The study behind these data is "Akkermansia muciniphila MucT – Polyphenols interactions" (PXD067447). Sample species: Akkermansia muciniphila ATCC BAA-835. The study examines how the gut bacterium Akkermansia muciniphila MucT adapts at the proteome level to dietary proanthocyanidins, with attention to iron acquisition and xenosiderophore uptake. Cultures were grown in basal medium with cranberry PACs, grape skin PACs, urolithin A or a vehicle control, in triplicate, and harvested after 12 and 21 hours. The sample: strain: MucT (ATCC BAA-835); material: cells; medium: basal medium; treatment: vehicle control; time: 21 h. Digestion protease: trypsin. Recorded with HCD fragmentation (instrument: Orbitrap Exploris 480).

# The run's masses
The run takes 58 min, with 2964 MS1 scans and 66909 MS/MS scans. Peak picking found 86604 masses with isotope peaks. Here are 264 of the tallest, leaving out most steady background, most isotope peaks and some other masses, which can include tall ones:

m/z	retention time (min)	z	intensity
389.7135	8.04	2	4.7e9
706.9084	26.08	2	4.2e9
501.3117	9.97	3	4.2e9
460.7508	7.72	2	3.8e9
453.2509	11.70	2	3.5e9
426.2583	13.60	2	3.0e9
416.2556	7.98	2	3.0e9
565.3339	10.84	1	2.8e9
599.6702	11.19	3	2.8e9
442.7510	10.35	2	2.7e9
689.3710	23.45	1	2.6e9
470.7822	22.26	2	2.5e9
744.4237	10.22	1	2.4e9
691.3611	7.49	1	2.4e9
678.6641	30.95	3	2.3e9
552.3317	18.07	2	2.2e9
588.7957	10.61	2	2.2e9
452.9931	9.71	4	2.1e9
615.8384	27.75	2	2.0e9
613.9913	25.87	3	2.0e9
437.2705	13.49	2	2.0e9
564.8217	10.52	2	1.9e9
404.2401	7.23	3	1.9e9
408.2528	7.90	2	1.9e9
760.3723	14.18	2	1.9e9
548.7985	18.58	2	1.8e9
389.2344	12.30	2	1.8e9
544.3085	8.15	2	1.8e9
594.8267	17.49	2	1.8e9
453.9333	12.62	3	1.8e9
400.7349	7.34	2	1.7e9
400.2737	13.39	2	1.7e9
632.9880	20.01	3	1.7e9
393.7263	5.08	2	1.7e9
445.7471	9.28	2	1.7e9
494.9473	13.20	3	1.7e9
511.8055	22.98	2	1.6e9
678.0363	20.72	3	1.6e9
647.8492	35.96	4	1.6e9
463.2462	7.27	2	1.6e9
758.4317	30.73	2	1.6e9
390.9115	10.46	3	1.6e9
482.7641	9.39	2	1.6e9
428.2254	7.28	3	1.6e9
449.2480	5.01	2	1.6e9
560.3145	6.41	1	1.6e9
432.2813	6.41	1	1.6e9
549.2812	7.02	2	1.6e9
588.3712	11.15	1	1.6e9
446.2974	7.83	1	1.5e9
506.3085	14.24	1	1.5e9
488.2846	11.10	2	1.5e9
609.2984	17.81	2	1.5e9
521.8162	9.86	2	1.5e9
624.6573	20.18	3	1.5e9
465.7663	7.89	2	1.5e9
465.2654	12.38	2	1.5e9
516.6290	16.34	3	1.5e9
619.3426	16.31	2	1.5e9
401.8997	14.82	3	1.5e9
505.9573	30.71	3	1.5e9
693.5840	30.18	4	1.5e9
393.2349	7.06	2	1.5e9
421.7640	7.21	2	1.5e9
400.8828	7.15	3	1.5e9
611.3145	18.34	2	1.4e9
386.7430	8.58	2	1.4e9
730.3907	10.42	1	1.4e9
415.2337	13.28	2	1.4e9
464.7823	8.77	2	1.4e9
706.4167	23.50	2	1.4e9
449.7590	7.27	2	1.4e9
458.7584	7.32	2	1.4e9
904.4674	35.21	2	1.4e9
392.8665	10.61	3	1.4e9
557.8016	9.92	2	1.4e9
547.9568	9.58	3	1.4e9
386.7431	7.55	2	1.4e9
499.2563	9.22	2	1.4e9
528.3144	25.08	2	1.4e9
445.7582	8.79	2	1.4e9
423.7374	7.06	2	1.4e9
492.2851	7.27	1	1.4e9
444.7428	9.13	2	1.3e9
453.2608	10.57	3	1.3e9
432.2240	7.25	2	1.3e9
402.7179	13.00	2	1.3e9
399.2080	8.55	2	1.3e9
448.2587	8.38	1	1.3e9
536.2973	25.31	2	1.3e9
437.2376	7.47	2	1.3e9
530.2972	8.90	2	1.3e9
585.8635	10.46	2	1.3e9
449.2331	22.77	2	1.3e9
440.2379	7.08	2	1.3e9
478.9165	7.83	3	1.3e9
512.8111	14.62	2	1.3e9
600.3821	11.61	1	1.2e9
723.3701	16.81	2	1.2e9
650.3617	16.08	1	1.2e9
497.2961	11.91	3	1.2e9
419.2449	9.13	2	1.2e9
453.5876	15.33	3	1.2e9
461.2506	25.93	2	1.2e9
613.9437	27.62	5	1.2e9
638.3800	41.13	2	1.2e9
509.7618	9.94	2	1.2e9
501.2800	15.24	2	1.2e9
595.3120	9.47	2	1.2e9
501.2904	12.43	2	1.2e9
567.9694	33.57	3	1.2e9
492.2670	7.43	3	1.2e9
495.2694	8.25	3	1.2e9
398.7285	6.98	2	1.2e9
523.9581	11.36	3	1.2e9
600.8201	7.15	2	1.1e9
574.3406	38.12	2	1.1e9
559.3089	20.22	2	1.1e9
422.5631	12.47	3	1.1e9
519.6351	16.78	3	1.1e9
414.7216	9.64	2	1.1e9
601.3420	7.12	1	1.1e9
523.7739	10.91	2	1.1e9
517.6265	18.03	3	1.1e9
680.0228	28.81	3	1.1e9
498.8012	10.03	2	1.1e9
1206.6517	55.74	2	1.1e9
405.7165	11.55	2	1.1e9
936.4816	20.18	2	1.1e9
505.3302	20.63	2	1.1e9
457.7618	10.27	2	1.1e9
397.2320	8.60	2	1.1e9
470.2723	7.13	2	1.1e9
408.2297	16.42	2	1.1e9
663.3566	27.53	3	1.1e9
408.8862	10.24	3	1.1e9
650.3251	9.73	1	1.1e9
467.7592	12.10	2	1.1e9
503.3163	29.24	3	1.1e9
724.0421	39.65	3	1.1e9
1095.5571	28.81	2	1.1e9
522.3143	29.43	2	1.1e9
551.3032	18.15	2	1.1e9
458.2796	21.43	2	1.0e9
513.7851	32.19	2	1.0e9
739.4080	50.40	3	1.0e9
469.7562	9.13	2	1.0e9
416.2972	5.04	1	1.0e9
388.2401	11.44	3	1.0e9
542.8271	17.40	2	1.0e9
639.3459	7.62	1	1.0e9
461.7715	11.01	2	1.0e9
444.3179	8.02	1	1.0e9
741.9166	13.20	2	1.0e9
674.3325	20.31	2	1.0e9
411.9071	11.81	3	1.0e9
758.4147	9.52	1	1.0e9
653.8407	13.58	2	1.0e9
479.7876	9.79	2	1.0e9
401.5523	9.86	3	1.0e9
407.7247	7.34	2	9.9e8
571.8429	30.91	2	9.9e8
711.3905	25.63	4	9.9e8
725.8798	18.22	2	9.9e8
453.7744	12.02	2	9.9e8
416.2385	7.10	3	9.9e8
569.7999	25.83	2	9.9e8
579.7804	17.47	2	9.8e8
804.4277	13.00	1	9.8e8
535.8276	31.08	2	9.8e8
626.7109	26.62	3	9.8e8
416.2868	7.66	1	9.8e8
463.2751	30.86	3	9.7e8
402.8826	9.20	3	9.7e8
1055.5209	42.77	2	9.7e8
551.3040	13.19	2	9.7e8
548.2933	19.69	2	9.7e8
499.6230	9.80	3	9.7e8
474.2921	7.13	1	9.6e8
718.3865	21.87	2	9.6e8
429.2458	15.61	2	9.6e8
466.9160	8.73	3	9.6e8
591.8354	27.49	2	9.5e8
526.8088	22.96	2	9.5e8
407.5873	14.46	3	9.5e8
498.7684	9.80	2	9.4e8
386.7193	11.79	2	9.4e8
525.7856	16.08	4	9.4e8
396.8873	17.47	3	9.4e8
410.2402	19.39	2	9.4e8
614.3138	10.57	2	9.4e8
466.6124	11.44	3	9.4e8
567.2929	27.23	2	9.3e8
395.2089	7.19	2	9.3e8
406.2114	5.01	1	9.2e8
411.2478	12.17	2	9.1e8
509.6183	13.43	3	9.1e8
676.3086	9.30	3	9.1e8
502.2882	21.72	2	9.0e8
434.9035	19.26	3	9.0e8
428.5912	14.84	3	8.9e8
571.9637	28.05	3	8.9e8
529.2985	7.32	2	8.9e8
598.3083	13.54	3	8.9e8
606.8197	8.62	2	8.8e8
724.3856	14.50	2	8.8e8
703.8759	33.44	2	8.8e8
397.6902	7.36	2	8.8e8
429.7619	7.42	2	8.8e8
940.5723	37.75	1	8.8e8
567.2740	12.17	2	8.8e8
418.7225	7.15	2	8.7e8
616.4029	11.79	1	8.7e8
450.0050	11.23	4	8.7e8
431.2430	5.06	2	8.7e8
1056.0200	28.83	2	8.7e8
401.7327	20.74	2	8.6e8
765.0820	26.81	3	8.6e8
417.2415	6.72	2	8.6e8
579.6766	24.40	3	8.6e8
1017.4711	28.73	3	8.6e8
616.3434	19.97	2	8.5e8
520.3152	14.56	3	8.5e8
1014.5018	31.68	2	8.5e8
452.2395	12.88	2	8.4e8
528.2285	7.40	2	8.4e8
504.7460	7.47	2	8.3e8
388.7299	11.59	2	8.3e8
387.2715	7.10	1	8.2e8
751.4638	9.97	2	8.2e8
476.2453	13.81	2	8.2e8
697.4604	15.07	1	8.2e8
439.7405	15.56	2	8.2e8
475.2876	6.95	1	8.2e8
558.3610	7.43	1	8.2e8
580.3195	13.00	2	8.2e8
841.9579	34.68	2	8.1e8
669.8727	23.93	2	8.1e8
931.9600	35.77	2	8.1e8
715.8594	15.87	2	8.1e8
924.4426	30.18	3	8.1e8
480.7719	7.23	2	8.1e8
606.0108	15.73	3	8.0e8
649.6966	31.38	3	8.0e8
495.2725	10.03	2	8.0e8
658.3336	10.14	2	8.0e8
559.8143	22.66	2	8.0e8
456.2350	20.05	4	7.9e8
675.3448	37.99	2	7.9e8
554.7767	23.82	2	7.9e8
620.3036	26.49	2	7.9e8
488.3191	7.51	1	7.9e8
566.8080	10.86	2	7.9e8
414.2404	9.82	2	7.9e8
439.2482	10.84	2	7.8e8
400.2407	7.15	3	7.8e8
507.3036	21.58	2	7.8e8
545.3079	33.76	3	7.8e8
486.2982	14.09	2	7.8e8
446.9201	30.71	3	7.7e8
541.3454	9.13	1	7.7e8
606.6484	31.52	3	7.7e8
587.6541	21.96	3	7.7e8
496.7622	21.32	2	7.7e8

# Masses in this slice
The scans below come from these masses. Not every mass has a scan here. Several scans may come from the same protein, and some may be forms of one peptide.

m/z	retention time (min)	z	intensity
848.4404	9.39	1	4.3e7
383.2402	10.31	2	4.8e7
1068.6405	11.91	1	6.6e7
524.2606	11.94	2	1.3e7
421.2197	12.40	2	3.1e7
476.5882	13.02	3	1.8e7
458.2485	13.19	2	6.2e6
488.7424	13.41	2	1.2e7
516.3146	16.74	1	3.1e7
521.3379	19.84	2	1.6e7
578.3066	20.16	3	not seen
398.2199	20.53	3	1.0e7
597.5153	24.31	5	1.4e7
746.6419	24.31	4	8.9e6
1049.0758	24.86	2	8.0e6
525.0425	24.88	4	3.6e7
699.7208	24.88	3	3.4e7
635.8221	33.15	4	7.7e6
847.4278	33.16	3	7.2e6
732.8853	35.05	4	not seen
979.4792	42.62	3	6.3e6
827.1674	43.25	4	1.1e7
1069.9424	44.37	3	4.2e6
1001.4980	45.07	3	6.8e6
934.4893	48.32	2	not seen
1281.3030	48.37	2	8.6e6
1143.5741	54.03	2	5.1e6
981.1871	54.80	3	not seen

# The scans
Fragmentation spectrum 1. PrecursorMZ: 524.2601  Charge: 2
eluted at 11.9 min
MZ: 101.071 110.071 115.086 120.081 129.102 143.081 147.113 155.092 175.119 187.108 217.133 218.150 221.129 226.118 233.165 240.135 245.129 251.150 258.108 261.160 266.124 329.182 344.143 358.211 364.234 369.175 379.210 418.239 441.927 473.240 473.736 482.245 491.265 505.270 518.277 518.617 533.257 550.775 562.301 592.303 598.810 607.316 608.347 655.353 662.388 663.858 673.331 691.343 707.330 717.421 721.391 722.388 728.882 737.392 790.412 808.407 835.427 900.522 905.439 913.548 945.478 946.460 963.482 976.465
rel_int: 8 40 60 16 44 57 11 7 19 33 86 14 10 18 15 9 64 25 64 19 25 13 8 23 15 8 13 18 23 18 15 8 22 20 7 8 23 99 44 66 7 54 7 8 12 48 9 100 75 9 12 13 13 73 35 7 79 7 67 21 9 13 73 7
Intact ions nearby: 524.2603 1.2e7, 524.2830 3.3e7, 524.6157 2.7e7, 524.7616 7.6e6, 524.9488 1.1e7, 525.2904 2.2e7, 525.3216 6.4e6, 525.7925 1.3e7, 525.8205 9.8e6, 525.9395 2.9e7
Likeliest peptide: AADVEAC(+71.04)VAK
Match confidence: moderate, 75%
Not ruled out: anything else - very weak, 25%
From: UDP-N-acetylmuramoylalanine--D-glutamate ligase (murD, B2UPV8), if the peptide is right
Annotated peaks:
mz,ion
691.343,y6
905.439,y8
258.108,b3
115.086,a2
143.081,b2
562.301,y5
129.102,y1-H2O
790.412,y7
491.265,y4
218.150,y2
147.113,y1
673.331,y6-H2O
344.143,int DVE

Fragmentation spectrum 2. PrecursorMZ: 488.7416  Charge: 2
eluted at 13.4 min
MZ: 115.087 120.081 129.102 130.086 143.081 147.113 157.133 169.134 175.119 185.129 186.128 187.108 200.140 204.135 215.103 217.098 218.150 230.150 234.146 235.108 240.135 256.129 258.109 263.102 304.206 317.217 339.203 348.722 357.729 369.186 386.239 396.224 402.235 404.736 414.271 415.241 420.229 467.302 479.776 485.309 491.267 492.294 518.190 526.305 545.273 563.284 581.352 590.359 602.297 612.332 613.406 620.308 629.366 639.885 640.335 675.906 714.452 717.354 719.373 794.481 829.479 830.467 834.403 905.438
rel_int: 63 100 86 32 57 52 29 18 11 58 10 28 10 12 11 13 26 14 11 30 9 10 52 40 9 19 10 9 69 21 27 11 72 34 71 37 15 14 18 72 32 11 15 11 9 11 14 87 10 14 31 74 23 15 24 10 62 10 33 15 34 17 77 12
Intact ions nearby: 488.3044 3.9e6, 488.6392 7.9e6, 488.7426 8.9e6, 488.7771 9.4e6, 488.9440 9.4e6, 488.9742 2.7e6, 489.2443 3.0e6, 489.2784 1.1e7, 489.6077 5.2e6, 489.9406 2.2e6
Likeliest peptide: AADVEACVAK
Match confidence: very strong, 99%
From: UDP-N-acetylmuramoylalanine--D-glutamate ligase (murD, B2UPV8)
Annotated peaks:
mz,ion
129.102,y1-H2O
834.403,y8
620.308,y6
115.087,a2
143.081,b2
147.113,y1
258.109,b3
719.373,y7
130.086,y1-NH3
491.267,y5
218.150,y2
317.217,y3
420.229,y4
905.438,y9
602.297,y6-H2O
200.140,y2-H2O
Apparently also in the isolation window: FDTKAPGLK (2+, m/z 488.78): b2 263.102, y4 414.271, y5 485.309, b5 563.284, y6 613.406, y7 714.452, b7 717.354, y8 829.479

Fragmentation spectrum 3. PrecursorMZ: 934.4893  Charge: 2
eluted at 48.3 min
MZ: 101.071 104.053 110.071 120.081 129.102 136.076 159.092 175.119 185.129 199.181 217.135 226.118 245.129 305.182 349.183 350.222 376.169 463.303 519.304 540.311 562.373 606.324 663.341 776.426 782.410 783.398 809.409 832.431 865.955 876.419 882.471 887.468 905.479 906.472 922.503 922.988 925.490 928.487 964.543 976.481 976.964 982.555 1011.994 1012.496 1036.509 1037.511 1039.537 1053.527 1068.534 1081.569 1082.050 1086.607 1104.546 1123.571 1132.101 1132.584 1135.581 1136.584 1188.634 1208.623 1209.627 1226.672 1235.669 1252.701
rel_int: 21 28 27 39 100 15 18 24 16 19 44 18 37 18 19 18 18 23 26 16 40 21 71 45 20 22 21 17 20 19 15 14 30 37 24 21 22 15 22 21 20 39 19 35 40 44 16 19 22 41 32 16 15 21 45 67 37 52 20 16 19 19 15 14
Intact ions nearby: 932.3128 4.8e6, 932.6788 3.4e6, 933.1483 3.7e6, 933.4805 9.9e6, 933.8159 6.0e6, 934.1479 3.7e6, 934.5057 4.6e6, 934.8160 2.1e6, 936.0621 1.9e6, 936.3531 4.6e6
Likeliest peptide: unassigned
Several fragments fit a peptide of similar m/z: IVHLVPSMESGGVEQVVMELGSGLSSR (3+, m/z 933.14): y1 175.119, y3 349.183, b4 463.303, b5 562.373, y6 606.324, y7 663.341, y8 776.426, y10 1036.509, y11 1135.581

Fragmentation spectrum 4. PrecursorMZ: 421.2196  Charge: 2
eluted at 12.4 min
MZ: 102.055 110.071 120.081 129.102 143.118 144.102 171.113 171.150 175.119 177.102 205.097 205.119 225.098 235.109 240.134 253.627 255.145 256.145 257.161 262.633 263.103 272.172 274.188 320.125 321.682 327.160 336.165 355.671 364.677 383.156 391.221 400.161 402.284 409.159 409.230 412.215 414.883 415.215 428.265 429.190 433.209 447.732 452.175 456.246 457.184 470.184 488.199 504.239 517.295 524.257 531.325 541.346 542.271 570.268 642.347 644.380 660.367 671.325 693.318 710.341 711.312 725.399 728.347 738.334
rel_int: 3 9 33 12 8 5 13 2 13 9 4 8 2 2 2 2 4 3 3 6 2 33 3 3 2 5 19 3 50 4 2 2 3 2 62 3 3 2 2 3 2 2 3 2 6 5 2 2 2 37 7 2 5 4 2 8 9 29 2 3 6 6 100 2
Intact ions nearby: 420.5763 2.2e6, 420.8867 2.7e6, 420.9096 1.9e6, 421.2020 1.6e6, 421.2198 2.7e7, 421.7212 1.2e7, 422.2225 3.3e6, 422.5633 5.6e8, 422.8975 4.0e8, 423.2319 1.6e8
Likeliest peptide: LGFDHPR
Match confidence: very strong, 99%
From: Pseudouridine synthase (Amuc_0008, B2UL66)
Annotated peaks:
mz,ion
728.347,y6
409.230,y3
364.677,y6(2+)
524.257,y4
272.172,y2
120.081,imm(F)
671.325,y5
336.165,y5(2+)
175.119,y1
171.113,b2
177.102,int GF-CO
110.071,imm(H)
143.118,a2
457.184,int GFDH
262.633,y4(2+)
542.271,a5
327.160,y5-H2O(2+)
570.268,b5
205.097,int GF
255.145,y2-NH3
710.341,y6-H2O
355.671,y6-H2O(2+)
412.215,p-H2O(2+)
320.125,int GFD
391.221,y3-H2O
263.103,int FD
253.627,y4-H2O(2+)
400.161,int FDH
235.109,int FD-CO
433.209,b4

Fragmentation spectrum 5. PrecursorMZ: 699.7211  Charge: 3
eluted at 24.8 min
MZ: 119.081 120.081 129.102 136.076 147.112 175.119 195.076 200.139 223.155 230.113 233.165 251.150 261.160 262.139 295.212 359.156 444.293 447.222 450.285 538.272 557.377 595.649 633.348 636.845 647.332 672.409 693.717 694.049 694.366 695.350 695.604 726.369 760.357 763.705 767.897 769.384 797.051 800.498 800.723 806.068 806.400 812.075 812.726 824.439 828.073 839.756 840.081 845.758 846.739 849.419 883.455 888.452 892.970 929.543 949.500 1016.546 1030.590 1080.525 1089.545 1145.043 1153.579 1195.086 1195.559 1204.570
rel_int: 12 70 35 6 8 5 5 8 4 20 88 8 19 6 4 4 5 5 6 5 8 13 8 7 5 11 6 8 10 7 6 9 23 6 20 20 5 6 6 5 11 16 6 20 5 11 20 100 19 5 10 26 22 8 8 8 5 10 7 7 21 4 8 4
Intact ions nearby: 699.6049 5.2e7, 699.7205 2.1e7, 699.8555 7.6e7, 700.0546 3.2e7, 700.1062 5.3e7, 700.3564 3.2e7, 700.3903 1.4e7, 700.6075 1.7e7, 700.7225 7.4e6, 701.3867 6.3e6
Likeliest peptide: AKLHIFDNQTEKDLAVVR
Match confidence: very strong, 99%
From: UDP-N-acetylmuramoylalanine--D-glutamate ligase (murD, B2UPV8)
Annotated peaks:
mz,ion
120.081,imm(F)
892.970,y15(2+)
824.439,y14(2+)
767.897,y13(2+)
595.649,y15(3+)
672.409,y6
694.366,y12(2+)
694.049,p-NH3(3+)
200.139,b2
929.543,y8
557.377,y5
636.845,y11(2+)
800.498,y7
450.285,b4
693.717,p-H2O(3+)
175.119,y1
1030.590,y9
444.293,y4
295.212,b3-H2O
359.156,int QTE
Apparently also in the isolation window: FITQEEIERINENYKKGQQNADK (4+, m/z 699.60): y1 147.112, b2 261.160, y2 262.139, y4 447.222, y7 760.357, y8 888.452, y9 1016.546

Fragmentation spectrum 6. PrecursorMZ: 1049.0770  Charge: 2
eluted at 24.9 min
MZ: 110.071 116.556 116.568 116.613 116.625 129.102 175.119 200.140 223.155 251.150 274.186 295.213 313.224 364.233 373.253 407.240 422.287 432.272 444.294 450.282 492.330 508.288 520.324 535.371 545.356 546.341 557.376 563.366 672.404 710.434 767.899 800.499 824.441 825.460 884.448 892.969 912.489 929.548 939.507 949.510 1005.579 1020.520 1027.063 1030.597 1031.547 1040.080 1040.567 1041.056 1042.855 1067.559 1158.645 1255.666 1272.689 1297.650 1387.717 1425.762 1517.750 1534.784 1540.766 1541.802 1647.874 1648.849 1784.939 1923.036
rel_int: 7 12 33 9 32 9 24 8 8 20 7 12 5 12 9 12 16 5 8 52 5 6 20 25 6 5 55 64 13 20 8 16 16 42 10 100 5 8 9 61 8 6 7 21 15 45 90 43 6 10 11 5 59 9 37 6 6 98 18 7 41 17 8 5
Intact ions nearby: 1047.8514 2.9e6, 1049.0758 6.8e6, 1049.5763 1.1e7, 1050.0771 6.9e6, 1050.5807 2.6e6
Same neutral mass as scan 5, in a different charge state and at about the same time. Shared peaks include scan 5's y5, y6, y7, y8, y9, y13(2+), y14(2+) and y15(2+).
Likeliest peptide: AKLHIFDNQTEKDLAVVR
Match confidence: very strong, 99%
From: UDP-N-acetylmuramoylalanine--D-glutamate ligase (murD, B2UPV8)
Annotated peaks:
mz,ion
892.969,y15(2+)
1534.784,y13
1040.567,p-NH3(2+)
563.366,b5
949.510,y16(2+)
1272.689,y11
557.376,y5
450.282,b4
1040.080,p-H2O(2+)
825.460,b7
1647.874,y14
1387.717,y12
535.371,a5
175.119,y1
1030.597,y9
251.150,int LH
710.434,b6
1540.766,b13
422.287,a4
800.499,y7
824.441,y14(2+)
672.404,y6
364.233,int LHI
295.213,b3-H2O
1158.645,y10
884.448,y15-NH3(2+)
1067.559,b9
939.507,b8
373.253,y3
1297.650,b11
223.155,int LH-CO
444.294,y4
200.140,b2
767.899,y13(2+)
929.548,y8
1784.939,y15
274.186,y2
110.071,imm(H)
1517.750,y13-NH3
545.356,b5-H2O
1425.762,b12
313.224,b3
546.341,b5-NH3
1923.036,b17
912.489,b16(2+)
432.272,b4-H2O
1255.666,y11-NH3
492.330,int KLHI

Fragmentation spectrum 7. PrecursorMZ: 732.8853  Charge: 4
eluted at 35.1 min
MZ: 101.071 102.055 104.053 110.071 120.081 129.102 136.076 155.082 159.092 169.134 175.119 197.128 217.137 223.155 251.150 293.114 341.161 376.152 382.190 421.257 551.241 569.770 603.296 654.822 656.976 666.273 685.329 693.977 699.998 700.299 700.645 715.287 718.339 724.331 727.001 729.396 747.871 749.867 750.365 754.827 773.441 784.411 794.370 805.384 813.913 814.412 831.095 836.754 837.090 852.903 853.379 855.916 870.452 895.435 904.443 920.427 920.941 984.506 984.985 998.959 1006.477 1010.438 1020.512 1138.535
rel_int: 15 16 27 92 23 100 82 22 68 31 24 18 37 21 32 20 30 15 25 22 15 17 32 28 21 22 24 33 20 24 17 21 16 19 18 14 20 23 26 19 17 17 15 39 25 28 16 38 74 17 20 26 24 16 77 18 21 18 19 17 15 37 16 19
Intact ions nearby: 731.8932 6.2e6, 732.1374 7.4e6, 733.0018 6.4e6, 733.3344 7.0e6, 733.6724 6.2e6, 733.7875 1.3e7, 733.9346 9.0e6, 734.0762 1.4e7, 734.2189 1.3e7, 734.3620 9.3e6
Likeliest peptide: HLGIPAETAAEVLKEFAPPGHRCETVR
Match confidence: strong, 90%
From: UDP-N-acetylmuramoylalanine--D-glutamate ligase (murD, B2UPV8)
Annotated peaks:
mz,ion
110.071,imm(H)
837.090,y23(3+) 13C
805.384,y14-NH3(2+)
836.754,y23(3+)
251.150,b2
603.296,y11-NH3(2+)
814.412,y14(2+) 13C
750.365,y13(2+) 13C
382.190,y6(2+)
813.913,y14(2+)
870.452,y15(2+)
175.119,y1
749.867,y13(2+)
120.081,imm(F)
421.257,b4
223.155,a2
984.506,y17(2+)
102.055,imm(E)

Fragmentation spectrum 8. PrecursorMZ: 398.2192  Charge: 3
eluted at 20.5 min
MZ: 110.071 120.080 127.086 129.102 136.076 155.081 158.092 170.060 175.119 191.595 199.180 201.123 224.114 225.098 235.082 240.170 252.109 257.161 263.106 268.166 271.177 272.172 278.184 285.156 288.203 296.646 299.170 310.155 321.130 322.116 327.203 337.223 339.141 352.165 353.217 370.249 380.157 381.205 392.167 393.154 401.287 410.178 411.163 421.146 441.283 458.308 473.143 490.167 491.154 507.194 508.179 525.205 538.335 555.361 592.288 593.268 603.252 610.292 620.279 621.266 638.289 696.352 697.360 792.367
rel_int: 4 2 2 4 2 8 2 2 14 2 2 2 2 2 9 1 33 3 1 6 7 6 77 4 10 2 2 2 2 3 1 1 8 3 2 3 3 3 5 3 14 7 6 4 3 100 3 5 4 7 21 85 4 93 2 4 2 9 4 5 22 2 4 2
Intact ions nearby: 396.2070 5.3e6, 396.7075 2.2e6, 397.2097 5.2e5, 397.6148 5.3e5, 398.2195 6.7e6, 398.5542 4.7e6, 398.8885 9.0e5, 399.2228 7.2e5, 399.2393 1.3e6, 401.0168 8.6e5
Likeliest peptide: NHSADLPGIIR
Match confidence: very strong, 99%
From: tRNA N6-adenosine threonylcarbamoyltransferase (tsaD, B2UQZ0)
Annotated peaks:
mz,ion
458.308,y4
555.361,y5
525.205,b5
278.184,y5(2+)
252.109,b2
638.289,b6
508.179,b5-NH3
401.287,y3
175.119,y1
288.203,y2
235.082,b2-NH3
610.292,a6
155.081,int PG
339.141,b3
271.177,y2-NH3
507.194,b5-H2O
410.178,b4
268.166,int LPG
411.163,int HSAD
621.266,b6-NH3
392.167,b4-H2O
538.335,y5-NH3
110.071,imm(H)
620.279,b6-H2O
393.154,b4-NH3
441.283,y4-NH3
322.116,b3-NH3
321.130,b3-H2O
158.092,y1-NH3
224.114,a2
127.086,int PG-CO
225.098,int HS
792.367,b8
263.106,b5(2+)

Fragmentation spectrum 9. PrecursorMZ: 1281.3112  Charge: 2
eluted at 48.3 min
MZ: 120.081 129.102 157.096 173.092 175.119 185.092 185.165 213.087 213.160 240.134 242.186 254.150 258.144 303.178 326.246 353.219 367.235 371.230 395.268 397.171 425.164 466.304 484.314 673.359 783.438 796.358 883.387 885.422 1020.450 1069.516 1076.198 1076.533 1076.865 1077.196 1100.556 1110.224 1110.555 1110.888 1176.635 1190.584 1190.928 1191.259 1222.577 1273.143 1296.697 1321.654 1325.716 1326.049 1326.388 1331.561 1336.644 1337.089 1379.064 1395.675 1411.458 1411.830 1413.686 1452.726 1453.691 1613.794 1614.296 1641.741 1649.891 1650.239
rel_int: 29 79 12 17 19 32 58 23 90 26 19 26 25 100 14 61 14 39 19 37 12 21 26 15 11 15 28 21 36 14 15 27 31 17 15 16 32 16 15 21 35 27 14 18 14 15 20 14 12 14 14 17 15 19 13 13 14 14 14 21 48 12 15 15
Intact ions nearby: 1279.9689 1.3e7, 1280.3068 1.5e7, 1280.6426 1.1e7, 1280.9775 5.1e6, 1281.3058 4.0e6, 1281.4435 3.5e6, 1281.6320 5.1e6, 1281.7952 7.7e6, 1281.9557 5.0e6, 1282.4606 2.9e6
Likeliest peptide: not identified

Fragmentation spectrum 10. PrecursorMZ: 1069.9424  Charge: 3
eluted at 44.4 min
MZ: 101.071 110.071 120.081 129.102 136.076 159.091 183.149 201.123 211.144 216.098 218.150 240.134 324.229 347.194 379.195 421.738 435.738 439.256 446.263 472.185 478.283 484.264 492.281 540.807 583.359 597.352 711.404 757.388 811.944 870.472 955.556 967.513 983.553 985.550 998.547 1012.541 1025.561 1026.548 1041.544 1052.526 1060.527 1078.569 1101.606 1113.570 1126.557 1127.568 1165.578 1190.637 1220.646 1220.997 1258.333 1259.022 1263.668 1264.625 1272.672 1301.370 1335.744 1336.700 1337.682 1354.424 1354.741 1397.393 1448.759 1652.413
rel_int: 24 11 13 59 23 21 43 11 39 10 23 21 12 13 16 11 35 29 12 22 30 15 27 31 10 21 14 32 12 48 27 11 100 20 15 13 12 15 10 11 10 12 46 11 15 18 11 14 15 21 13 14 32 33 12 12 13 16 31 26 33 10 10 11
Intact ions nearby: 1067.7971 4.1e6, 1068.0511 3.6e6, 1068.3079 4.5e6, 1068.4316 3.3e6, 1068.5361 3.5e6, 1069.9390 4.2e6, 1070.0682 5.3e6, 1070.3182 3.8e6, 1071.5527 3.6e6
Likeliest peptide: unidentified

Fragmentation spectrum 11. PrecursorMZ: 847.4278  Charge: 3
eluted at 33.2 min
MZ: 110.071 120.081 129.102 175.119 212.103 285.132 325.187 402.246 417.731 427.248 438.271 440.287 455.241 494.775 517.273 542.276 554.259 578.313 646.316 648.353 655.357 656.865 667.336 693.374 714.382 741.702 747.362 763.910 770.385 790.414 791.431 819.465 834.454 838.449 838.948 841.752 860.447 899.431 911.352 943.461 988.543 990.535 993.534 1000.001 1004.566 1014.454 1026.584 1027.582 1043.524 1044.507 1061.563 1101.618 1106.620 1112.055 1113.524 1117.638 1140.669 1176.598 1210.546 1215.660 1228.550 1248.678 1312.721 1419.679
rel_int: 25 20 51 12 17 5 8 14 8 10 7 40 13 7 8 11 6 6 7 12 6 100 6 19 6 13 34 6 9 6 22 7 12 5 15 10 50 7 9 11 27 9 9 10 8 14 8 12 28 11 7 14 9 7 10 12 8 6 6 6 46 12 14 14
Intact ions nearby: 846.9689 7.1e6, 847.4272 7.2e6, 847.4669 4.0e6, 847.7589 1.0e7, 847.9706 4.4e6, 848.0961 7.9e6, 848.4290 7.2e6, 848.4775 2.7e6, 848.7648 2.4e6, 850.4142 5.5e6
Likeliest peptide: GLFHSLDEDVDPNLKLTEDLNR
Match confidence: very strong, 99%
From: tRNA N6-adenosine threonylcarbamoyltransferase (tsaD, B2UQZ0)
Annotated peaks:
mz,ion
656.865,y11(2+)
860.447,y7
1228.550,b11
747.362,y6
1043.524,y18(2+)
988.543,y8
110.071,imm(H)
120.081,imm(F)
212.103,int PN
1312.721,y11
402.246,y3
1101.618,y9
1014.454,b9
455.241,b4
741.702,y19(3+)
175.119,y1
648.353,y11-NH3(2+)
542.276,b5
943.461,y16(2+)
841.752,p-NH3(3+)
1000.001,y17(2+)
1113.524,b10
427.248,a4
770.385,b7
325.187,int PNL
517.273,y4
646.316,y5
899.431,b8
1112.055,y19(2+)
494.775,y8(2+)
655.357,b6
1210.546,b11-H2O
763.910,y13(2+)
1215.660,y10
714.382,y12(2+)
285.132,int FH
Apparently also in the isolation window: FKNEDASLLMELER (2+, m/z 847.92): y6 790.414, y8 990.535, y9 1061.563, y10 1176.598, y12 1419.679

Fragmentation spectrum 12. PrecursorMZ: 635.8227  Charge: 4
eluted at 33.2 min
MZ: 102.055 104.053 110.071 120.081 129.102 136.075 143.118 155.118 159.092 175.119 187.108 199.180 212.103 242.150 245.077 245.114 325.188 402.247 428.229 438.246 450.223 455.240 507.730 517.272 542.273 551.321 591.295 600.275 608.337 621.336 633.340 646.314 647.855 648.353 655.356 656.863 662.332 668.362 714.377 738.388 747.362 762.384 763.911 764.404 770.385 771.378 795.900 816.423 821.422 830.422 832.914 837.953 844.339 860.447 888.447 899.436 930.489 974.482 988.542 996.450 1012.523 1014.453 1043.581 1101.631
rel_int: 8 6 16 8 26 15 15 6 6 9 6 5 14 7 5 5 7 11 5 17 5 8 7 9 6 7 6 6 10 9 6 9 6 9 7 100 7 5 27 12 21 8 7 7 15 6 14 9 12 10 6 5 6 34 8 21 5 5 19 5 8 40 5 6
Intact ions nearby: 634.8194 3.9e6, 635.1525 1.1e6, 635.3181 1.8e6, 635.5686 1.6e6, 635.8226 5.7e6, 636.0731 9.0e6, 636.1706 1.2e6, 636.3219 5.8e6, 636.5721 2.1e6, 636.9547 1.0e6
The same neutral mass as scan 11, at another charge and at about the same time. Recurring here: that scan's y5, y6, y7, y8, y9, y11(2+), y12(2+) and y13(2+).
Likeliest peptide: GLFHSLDEDVDPNLKLTEDLNR
Match confidence: very strong, 99%
From: tRNA N6-adenosine threonylcarbamoyltransferase (tsaD, B2UQZ0)
Annotated peaks:
mz,ion
656.863,y11(2+)
1014.453,b9
860.447,y7
714.377,y12(2+)
747.362,y6
899.436,b8
988.542,y8
438.246,y11(3+)
110.071,imm(H)
143.118,a2
770.385,b7
212.103,int PN
821.422,y14(2+)
402.247,y3
608.337,y10(2+)
646.314,y5
175.119,y1
517.272,y4
648.353,y11-NH3(2+)
102.055,imm(E)
120.081,imm(F)
455.240,b4
888.447,b16-H2O(2+)
655.356,b6
325.188,int PNL
507.730,b9(2+)
763.911,y13(2+)
551.321,y9(2+)
1101.631,y9
542.273,b5
647.855,y11-H2O(2+)
450.223,b8(2+)
996.450,b9-H2O
245.077,int DE

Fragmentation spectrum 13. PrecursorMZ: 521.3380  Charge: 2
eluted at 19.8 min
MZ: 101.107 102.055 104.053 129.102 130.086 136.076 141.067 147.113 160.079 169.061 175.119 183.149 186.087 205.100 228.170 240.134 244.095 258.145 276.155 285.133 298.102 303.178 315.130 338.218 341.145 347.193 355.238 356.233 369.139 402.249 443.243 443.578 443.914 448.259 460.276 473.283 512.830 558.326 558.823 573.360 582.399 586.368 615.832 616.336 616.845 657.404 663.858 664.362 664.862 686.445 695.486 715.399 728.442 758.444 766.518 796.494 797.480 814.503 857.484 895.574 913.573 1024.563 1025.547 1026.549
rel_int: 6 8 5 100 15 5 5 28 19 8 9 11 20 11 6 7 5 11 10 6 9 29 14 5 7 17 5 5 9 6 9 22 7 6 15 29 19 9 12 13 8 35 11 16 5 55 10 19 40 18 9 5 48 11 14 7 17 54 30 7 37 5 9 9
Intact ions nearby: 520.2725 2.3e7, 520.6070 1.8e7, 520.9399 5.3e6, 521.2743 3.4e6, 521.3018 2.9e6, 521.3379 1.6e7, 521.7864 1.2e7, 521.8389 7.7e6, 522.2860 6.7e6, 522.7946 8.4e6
Likeliest peptide: KVQLLLAEK
Match confidence: very strong, 99%
From: Alpha-1,2-fucosyltransferase (Amuc_2087, B2UPL8)
Annotated peaks:
mz,ion
129.102,y1-H2O
814.503,y7
913.573,y8
147.113,y1
512.830,p-NH3(2+)
686.445,y6
797.480,y7-NH3
347.193,y3
130.086,y1-NH3
460.276,y4
766.518,b7
573.360,y5
258.145,y2-H2O
276.155,y2
695.486,b6
582.399,b5
102.055,imm(E)
796.494,y7-H2O
101.107,a1
228.170,b2
356.233,b3
338.218,b3-H2O
Apparently also in the isolation window: ANEAALANLR (2+, m/z 521.79): y1 175.119, b2 186.087, b3 315.130, y3 402.249, y4 473.283, y5 586.368, y6 657.404, y7 728.442, y8 857.484

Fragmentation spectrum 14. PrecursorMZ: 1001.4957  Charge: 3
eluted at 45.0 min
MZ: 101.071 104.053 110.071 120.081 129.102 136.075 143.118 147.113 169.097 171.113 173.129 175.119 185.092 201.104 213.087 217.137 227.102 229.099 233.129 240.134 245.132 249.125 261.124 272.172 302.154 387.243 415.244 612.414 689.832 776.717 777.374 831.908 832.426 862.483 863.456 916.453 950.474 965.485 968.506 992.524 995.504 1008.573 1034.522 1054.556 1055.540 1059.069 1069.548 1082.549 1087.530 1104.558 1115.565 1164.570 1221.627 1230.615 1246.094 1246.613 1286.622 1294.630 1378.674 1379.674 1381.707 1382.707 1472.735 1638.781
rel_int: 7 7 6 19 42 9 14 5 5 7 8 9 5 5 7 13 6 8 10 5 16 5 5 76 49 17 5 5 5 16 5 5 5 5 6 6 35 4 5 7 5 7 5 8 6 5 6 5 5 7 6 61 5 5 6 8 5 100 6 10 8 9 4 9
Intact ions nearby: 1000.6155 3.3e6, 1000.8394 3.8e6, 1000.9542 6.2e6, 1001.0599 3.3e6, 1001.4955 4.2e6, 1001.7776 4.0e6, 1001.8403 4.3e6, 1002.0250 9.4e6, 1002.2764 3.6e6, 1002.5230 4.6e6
Likeliest peptide: MLGLPYPGGPEIDRLAAEGDPEAFSFPR
Match confidence: strong, 90%
From: tRNA N6-adenosine threonylcarbamoyltransferase (tsaD, B2UQZ0)
Annotated peaks:
mz,ion
1294.630,y24(2+)
272.172,y2
1164.570,y22(2+)
302.154,b3
950.474,y8
120.081,imm(F)
245.132,b2
143.118,int LG-CO
217.137,a2
233.129,int PY-CO
1379.674,y26(2+)
136.075,imm(Y)
175.119,y1
171.113,int LG
213.087,int DP
104.053,imm(M)
227.102,int PE
1246.094,y23(2+)
831.908,y15(2+)
261.124,int PY
185.092,int DP-CO
832.426,b16-NH3(2+)
1087.530,y20(2+)
965.485,b10-H2O

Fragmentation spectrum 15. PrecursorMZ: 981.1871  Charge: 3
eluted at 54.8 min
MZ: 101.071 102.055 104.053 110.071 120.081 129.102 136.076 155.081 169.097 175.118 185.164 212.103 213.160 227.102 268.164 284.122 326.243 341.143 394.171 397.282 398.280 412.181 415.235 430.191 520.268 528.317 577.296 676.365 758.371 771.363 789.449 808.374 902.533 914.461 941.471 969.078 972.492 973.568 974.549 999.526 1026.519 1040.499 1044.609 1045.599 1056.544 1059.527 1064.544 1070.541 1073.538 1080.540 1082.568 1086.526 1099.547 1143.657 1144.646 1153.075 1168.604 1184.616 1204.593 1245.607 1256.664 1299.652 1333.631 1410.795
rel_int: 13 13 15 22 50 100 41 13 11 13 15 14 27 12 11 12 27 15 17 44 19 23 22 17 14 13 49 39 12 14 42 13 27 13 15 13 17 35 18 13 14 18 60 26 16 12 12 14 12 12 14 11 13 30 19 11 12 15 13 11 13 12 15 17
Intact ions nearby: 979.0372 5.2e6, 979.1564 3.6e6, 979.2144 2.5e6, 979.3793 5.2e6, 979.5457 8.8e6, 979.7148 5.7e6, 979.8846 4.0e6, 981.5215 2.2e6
Likeliest peptide: EAGTAPADIDVFGATGGPGLVAALLVGNSTAK via the M+1 peak
Match confidence: strong, 90%
From: tRNA N6-adenosine threonylcarbamoyltransferase (tsaD, B2UQZ0)
Annotated peaks:
mz,ion
129.102,y1-H2O
1044.609,y11
120.081,imm(F)
577.296,y6
397.282,int ALLV
789.449,y8
676.365,y7
973.568,y10
902.533,y9
326.243,int LLV
412.181,b5-H2O
1040.499,b11
430.191,b5
341.143,b4-H2O
212.103,int GGP
520.268,y5
102.055,a1
268.164,int PGL

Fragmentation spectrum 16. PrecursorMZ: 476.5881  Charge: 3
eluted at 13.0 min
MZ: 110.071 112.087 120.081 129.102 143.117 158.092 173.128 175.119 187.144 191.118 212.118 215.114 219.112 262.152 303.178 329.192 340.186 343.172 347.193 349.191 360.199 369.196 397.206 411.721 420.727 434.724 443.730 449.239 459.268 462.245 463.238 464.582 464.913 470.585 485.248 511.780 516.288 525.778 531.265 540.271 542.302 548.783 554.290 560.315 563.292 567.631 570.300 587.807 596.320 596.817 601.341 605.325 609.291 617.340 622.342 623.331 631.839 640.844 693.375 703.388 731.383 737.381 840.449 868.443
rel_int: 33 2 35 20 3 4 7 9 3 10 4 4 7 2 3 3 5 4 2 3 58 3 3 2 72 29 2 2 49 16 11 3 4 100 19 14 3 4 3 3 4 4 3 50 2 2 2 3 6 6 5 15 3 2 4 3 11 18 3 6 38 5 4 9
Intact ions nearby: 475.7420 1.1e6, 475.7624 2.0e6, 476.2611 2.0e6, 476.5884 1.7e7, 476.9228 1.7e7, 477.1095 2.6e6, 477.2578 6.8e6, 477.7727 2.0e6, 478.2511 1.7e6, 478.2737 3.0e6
Likeliest peptide: FAIREGGHTVGAGR
Match confidence: moderate, 75%
Not ruled out: anything else - very weak, 25%
Annotated peaks:
mz,ion
470.585,p-H2O(3+)
360.199,y4
560.315,y6
459.268,y5
731.383,b7
120.081,imm(F)
110.071,imm(H)
434.724,b8(2+)
485.248,b9(2+)
640.844,y13(2+)
605.325,y12(2+)
631.839,y13-H2O(2+)
191.118,a2
175.119,y1
868.443,b8
219.112,b2
703.388,a7
596.817,y12-NH3(2+)
596.320,y12-H2O(2+)
340.186,y7-H2O(2+)
215.114,y2-NH3
158.092,y1-NH3
343.172,y4-NH3
525.778,b10-H2O(2+)
548.783,y11(2+)
542.302,y6-H2O
840.449,a8
540.271,y11-NH3(2+)
303.178,y3
349.191,y7(2+)
554.290,b11-H2O(2+)
397.206,y9-H2O(2+)
617.340,b5
112.087,imm(R-NH3)
563.292,b11(2+)

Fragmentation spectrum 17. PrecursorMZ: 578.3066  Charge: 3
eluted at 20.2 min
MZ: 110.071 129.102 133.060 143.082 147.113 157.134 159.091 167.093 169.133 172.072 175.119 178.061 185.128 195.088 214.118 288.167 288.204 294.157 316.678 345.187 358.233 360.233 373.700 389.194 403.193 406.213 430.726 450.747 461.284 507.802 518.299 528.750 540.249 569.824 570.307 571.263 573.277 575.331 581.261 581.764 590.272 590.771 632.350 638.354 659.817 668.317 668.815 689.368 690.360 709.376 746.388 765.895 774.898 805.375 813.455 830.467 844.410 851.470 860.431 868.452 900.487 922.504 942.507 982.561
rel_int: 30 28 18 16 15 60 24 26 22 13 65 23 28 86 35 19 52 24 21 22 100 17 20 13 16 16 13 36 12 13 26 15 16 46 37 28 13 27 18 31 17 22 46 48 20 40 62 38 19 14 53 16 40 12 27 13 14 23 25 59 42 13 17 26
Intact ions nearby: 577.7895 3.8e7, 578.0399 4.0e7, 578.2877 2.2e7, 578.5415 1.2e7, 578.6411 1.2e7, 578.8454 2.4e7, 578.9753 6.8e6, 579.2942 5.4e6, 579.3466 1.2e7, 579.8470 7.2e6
Likeliest peptide: ALMKEHTANVSFSGLK
Match confidence: strong, 90%
From: tRNA N6-adenosine threonylcarbamoyltransferase (tsaD, B2UQZ0)
Annotated peaks:
mz,ion
157.134,a2
638.354,y6
774.898,y14(2+)
110.071,imm(H)
185.128,b2
129.102,y1-H2O
851.470,y8
406.213,b7(2+)
765.895,y14-H2O(2+)
147.113,y1
709.376,y13(2+)
922.504,y9
Apparently also in the isolation window: GHVNYPHWSTVGLNGGGGGTGKR (4+, m/z 577.79): y1 175.119, b2 195.088, b3 294.157, y4 461.284, b5 571.263, y6 575.331, y7 632.350, b6 668.317, y8 689.368, y9 746.388, b7 805.375, y10 860.431

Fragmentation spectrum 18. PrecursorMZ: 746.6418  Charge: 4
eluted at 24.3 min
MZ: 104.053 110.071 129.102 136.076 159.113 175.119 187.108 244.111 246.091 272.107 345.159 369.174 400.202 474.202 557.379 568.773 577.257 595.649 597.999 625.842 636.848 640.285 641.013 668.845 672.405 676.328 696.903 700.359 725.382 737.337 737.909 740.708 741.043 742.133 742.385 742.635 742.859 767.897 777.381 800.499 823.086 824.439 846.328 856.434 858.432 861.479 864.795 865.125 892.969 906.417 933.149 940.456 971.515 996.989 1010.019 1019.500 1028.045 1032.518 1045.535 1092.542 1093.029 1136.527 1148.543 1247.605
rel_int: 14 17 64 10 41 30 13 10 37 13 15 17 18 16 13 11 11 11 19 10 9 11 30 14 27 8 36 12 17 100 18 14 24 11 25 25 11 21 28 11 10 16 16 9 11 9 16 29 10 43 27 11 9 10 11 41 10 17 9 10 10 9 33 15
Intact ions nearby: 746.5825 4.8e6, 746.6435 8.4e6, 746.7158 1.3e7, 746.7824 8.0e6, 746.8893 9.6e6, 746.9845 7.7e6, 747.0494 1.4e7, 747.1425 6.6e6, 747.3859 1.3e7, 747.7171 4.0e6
Against scan 5, this peptide measures about 886.40 Da heavier. Shared peaks include scan 5's y5, y6, y7, y11(2+), y13(2+), y14(2+), y15(2+) and y15(3+).
Likeliest peptide: SVEDYHRAKLHIFDNQTEKDLAVVR
Match confidence: strong, 90%
From: UDP-N-acetylmuramoylalanine--D-glutamate ligase (murD, B2UPV8)
Annotated peaks:
mz,ion
159.113,a2
1019.500,b17-NH3(2+)
175.119,y1
672.405,y6
933.149,y23(3+)
742.385,p-NH3(4+)
742.635,p-NH3(4+) 13C
767.897,y13(2+)
725.382,b12(2+)
110.071,imm(H)
824.439,y14(2+)
668.845,b11(2+)
557.379,y5
187.108,b2
800.499,y7
595.649,y15(3+)
742.133,p-H2O(4+)
892.969,y15(2+)
136.076,imm(Y)
636.848,y11(2+)
856.434,b14(2+)

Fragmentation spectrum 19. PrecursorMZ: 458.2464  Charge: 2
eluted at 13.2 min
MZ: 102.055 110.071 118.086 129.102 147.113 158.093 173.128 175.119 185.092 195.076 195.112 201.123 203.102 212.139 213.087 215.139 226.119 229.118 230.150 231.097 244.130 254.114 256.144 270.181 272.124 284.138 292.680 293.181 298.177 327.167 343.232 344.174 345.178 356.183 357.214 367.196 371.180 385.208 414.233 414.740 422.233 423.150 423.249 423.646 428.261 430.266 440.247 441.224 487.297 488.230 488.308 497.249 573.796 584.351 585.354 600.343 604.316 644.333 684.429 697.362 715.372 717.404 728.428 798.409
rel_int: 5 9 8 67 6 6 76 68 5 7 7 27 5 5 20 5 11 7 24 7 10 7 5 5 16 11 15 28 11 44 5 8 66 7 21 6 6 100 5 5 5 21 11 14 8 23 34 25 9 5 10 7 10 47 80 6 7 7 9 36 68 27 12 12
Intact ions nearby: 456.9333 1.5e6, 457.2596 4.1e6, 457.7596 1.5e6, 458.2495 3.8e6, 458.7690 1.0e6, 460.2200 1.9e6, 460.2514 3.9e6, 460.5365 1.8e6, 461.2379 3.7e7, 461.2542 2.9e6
Likeliest peptide: SLARPGDTV
Match confidence: very strong, 99%
From: UDP-N-acetylmuramoylalanine--D-glutamate ligase (murD, B2UPV8)
Annotated peaks:
mz,ion
173.128,a2
715.372,y7
697.362,b7
201.123,b2
798.409,b8
118.086,y1
428.261,b4
644.333,y6
488.230,y5

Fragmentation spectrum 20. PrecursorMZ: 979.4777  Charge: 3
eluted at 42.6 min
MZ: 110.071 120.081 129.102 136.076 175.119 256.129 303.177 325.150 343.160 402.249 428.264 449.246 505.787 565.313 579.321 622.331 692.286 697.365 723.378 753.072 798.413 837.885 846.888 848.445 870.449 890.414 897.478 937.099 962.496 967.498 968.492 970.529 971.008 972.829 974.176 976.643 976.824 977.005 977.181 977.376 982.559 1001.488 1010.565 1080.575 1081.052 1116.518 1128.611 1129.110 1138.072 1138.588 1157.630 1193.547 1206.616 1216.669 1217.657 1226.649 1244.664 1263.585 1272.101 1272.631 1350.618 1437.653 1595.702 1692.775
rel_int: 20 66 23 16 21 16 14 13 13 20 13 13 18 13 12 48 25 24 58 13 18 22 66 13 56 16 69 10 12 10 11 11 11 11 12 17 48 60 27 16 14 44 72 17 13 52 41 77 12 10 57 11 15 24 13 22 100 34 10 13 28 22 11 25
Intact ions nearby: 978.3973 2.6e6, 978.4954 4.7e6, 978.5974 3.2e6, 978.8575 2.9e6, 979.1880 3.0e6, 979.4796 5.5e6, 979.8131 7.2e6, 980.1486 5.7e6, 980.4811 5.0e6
Against scan 19, the neutral mass is about 2020.93 Da heavier. Recurring here: that scan's b4, b7 and b8.
Likeliest peptide: SLARPGDTVLFSPGTSSFDMFTGYVQR
Match confidence: very strong, 99%
From: UDP-N-acetylmuramoylalanine--D-glutamate ligase (murD, B2UPV8)
Annotated peaks:
mz,ion
1244.664,b12
1010.565,b10
897.478,b9
846.888,y15(2+)
120.081,imm(F)
723.378,y6
1157.630,b11
870.449,y7
1116.518,y9
622.331,y5
1001.488,y8
1263.585,y10
1350.618,y11
1692.775,y15
1216.669,a12
697.365,b7
1226.649,b12-H2O
1437.653,y12
837.885,y15-H2O(2+)
175.119,y1
402.249,y3
798.413,b8
505.787,b10(2+)
136.076,imm(Y)
256.129,int PGT
890.414,y16(2+)
303.177,y2
428.264,b4
343.160,int SPGT
449.246,b9(2+)
565.313,y4
579.321,b11(2+)
1595.702,y14

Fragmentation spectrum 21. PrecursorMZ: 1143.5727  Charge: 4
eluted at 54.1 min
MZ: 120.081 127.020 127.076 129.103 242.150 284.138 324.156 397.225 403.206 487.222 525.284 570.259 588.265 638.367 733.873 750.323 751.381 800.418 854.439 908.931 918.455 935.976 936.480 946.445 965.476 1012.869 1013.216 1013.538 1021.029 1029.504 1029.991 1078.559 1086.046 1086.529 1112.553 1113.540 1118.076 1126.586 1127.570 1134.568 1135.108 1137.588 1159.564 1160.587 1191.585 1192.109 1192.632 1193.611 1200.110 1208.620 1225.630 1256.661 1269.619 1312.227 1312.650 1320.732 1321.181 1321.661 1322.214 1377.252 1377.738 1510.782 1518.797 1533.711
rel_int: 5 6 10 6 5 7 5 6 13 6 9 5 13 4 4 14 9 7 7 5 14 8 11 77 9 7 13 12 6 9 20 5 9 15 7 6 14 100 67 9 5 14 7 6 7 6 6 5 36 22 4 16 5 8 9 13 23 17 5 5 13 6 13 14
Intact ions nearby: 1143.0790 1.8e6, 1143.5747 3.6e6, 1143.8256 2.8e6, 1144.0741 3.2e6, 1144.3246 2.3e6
Likeliest peptide: RMDFEAPVPPEYTPWLQLFPNGLYGAIPELRPVQEDGGRN via the M+2 peak
Match confidence: moderate, 65%
Not ruled out: RMDFEAPVPPEYTPWLQ(+0.98)LFPNGLYGAIPELRPVQEDGGRN via the M+1 peak - very weak, 20%
From: Pseudouridine synthase (Amuc_0008, B2UL66)
Annotated peaks, assuming the first:
mz,ion
1126.586,y21(2+)
946.445,b8
1127.570,y10
1200.110,y22(2+)
1208.620,y32(3+)
1256.661,y23(2+)
918.455,a8
750.323,b6
1533.711,b13
1118.076,y21-NH3(2+)
588.265,int PPEYT
403.206,y4
1518.797,y27(2+)
936.480,y17(2+) 13C
965.476,b16(2+)
1029.504,b17(2+)
525.284,int PWLQ
1086.046,b18(2+)
751.381,y21(3+)
935.976,y17(2+)
1191.585,y22-NH3(2+)
1012.869,y27(3+)
1159.564,b19(2+)
800.418,y22(3+)
854.439,y16(2+)
397.225,int PWL
487.222,int PPEY
1021.029,y19(2+)
908.931,b15(2+)
242.150,int LQ
324.156,int PPE
120.081,imm(F)
733.873,y13(2+)
638.367,int PWLQL

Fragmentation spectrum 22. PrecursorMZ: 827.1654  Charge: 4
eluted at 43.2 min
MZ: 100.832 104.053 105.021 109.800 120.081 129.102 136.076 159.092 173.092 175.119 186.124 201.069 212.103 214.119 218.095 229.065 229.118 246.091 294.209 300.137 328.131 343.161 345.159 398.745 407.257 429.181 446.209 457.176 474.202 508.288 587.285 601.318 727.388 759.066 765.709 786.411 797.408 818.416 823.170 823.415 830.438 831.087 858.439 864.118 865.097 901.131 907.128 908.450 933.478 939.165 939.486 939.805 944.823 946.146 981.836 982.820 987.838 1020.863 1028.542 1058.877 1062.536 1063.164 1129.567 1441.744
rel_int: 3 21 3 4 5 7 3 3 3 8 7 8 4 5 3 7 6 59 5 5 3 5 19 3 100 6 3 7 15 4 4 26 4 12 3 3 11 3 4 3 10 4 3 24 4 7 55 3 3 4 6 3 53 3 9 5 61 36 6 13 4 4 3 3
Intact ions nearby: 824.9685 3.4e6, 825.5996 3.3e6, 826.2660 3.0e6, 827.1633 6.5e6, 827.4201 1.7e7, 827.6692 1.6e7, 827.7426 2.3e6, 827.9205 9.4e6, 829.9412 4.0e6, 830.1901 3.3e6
Likeliest peptide: no reliable match

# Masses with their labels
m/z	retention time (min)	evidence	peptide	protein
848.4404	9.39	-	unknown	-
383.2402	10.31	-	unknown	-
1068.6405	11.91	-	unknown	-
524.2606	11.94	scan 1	AADVEAC(+71.04)VAK (uncertain)	murD, if the peptide is right
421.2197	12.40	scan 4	LGFDHPR	Pseudouridine synthase (B2UL66)
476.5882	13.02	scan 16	FAIREGGHTVGAGR (uncertain)	-
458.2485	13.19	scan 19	SLARPGDTV	murD
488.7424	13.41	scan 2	AADVEACVAK	murD
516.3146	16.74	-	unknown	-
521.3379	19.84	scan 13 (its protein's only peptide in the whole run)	KVQLLLAEK	Alpha-1,2-fucosyltransferase (B2UPL8) (rests on one peptide)
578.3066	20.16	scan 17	ALMKEHTANVSFSGLK	tsaD
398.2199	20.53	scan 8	NHSADLPGIIR	tsaD
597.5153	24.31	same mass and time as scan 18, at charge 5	SVEDYHRAKLHIFDNQTEKDLAVVR	murD
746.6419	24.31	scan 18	SVEDYHRAKLHIFDNQTEKDLAVVR	murD
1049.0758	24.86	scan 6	AKLHIFDNQTEKDLAVVR	murD
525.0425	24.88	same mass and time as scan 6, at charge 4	AKLHIFDNQTEKDLAVVR	murD
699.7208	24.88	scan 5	AKLHIFDNQTEKDLAVVR	murD
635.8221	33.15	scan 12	GLFHSLDEDVDPNLKLTEDLNR	tsaD
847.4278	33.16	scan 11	GLFHSLDEDVDPNLKLTEDLNR	tsaD
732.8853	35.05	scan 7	HLGIPAETAAEVLKEFAPPGHRCETVR	murD
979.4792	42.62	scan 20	SLARPGDTVLFSPGTSSFDMFTGYVQR	murD
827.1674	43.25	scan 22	unknown	-
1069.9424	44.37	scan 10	unknown	-
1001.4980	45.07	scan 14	MLGLPYPGGPEIDRLAAEGDPEAFSFPR	tsaD
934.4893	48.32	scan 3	unknown	-
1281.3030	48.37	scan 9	unknown	-
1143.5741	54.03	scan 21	RMDFEAPVPPEYTPWLQLFPNGLYGAIPELRPVQEDGGRN via the M+2 peak (uncertain)	Pseudouridine synthase (B2UL66)
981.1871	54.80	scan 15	EAGTAPADIDVFGATGGPGLVAALLVGNSTAK via the M+1 peak	tsaD

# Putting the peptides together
- Scans 2, 5, 6, 7, 18, 19 and 20: 6 peptides of UDP-N-acetylmuramoylalanine--D-glutamate ligase (murD, B2UPV8). These scans cover residues 189-213, 277-303, 383-392 and 395-421 of its 436 residues. Scan 1 may belong here too.
- Scans 4 and 21: 2 peptides of Pseudouridine synthase (Amuc_0008, B2UL66). These scans cover residues 274-280 and 284-323 of its 323 residues.
- Scans 8, 11, 12, 14, 15 and 17: 5 peptides of tRNA N6-adenosine threonylcarbamoyltransferase (tsaD, B2UQZ0). These scans cover residues 59-69, 74-105, 181-224 and 332-353 of its 360 residues.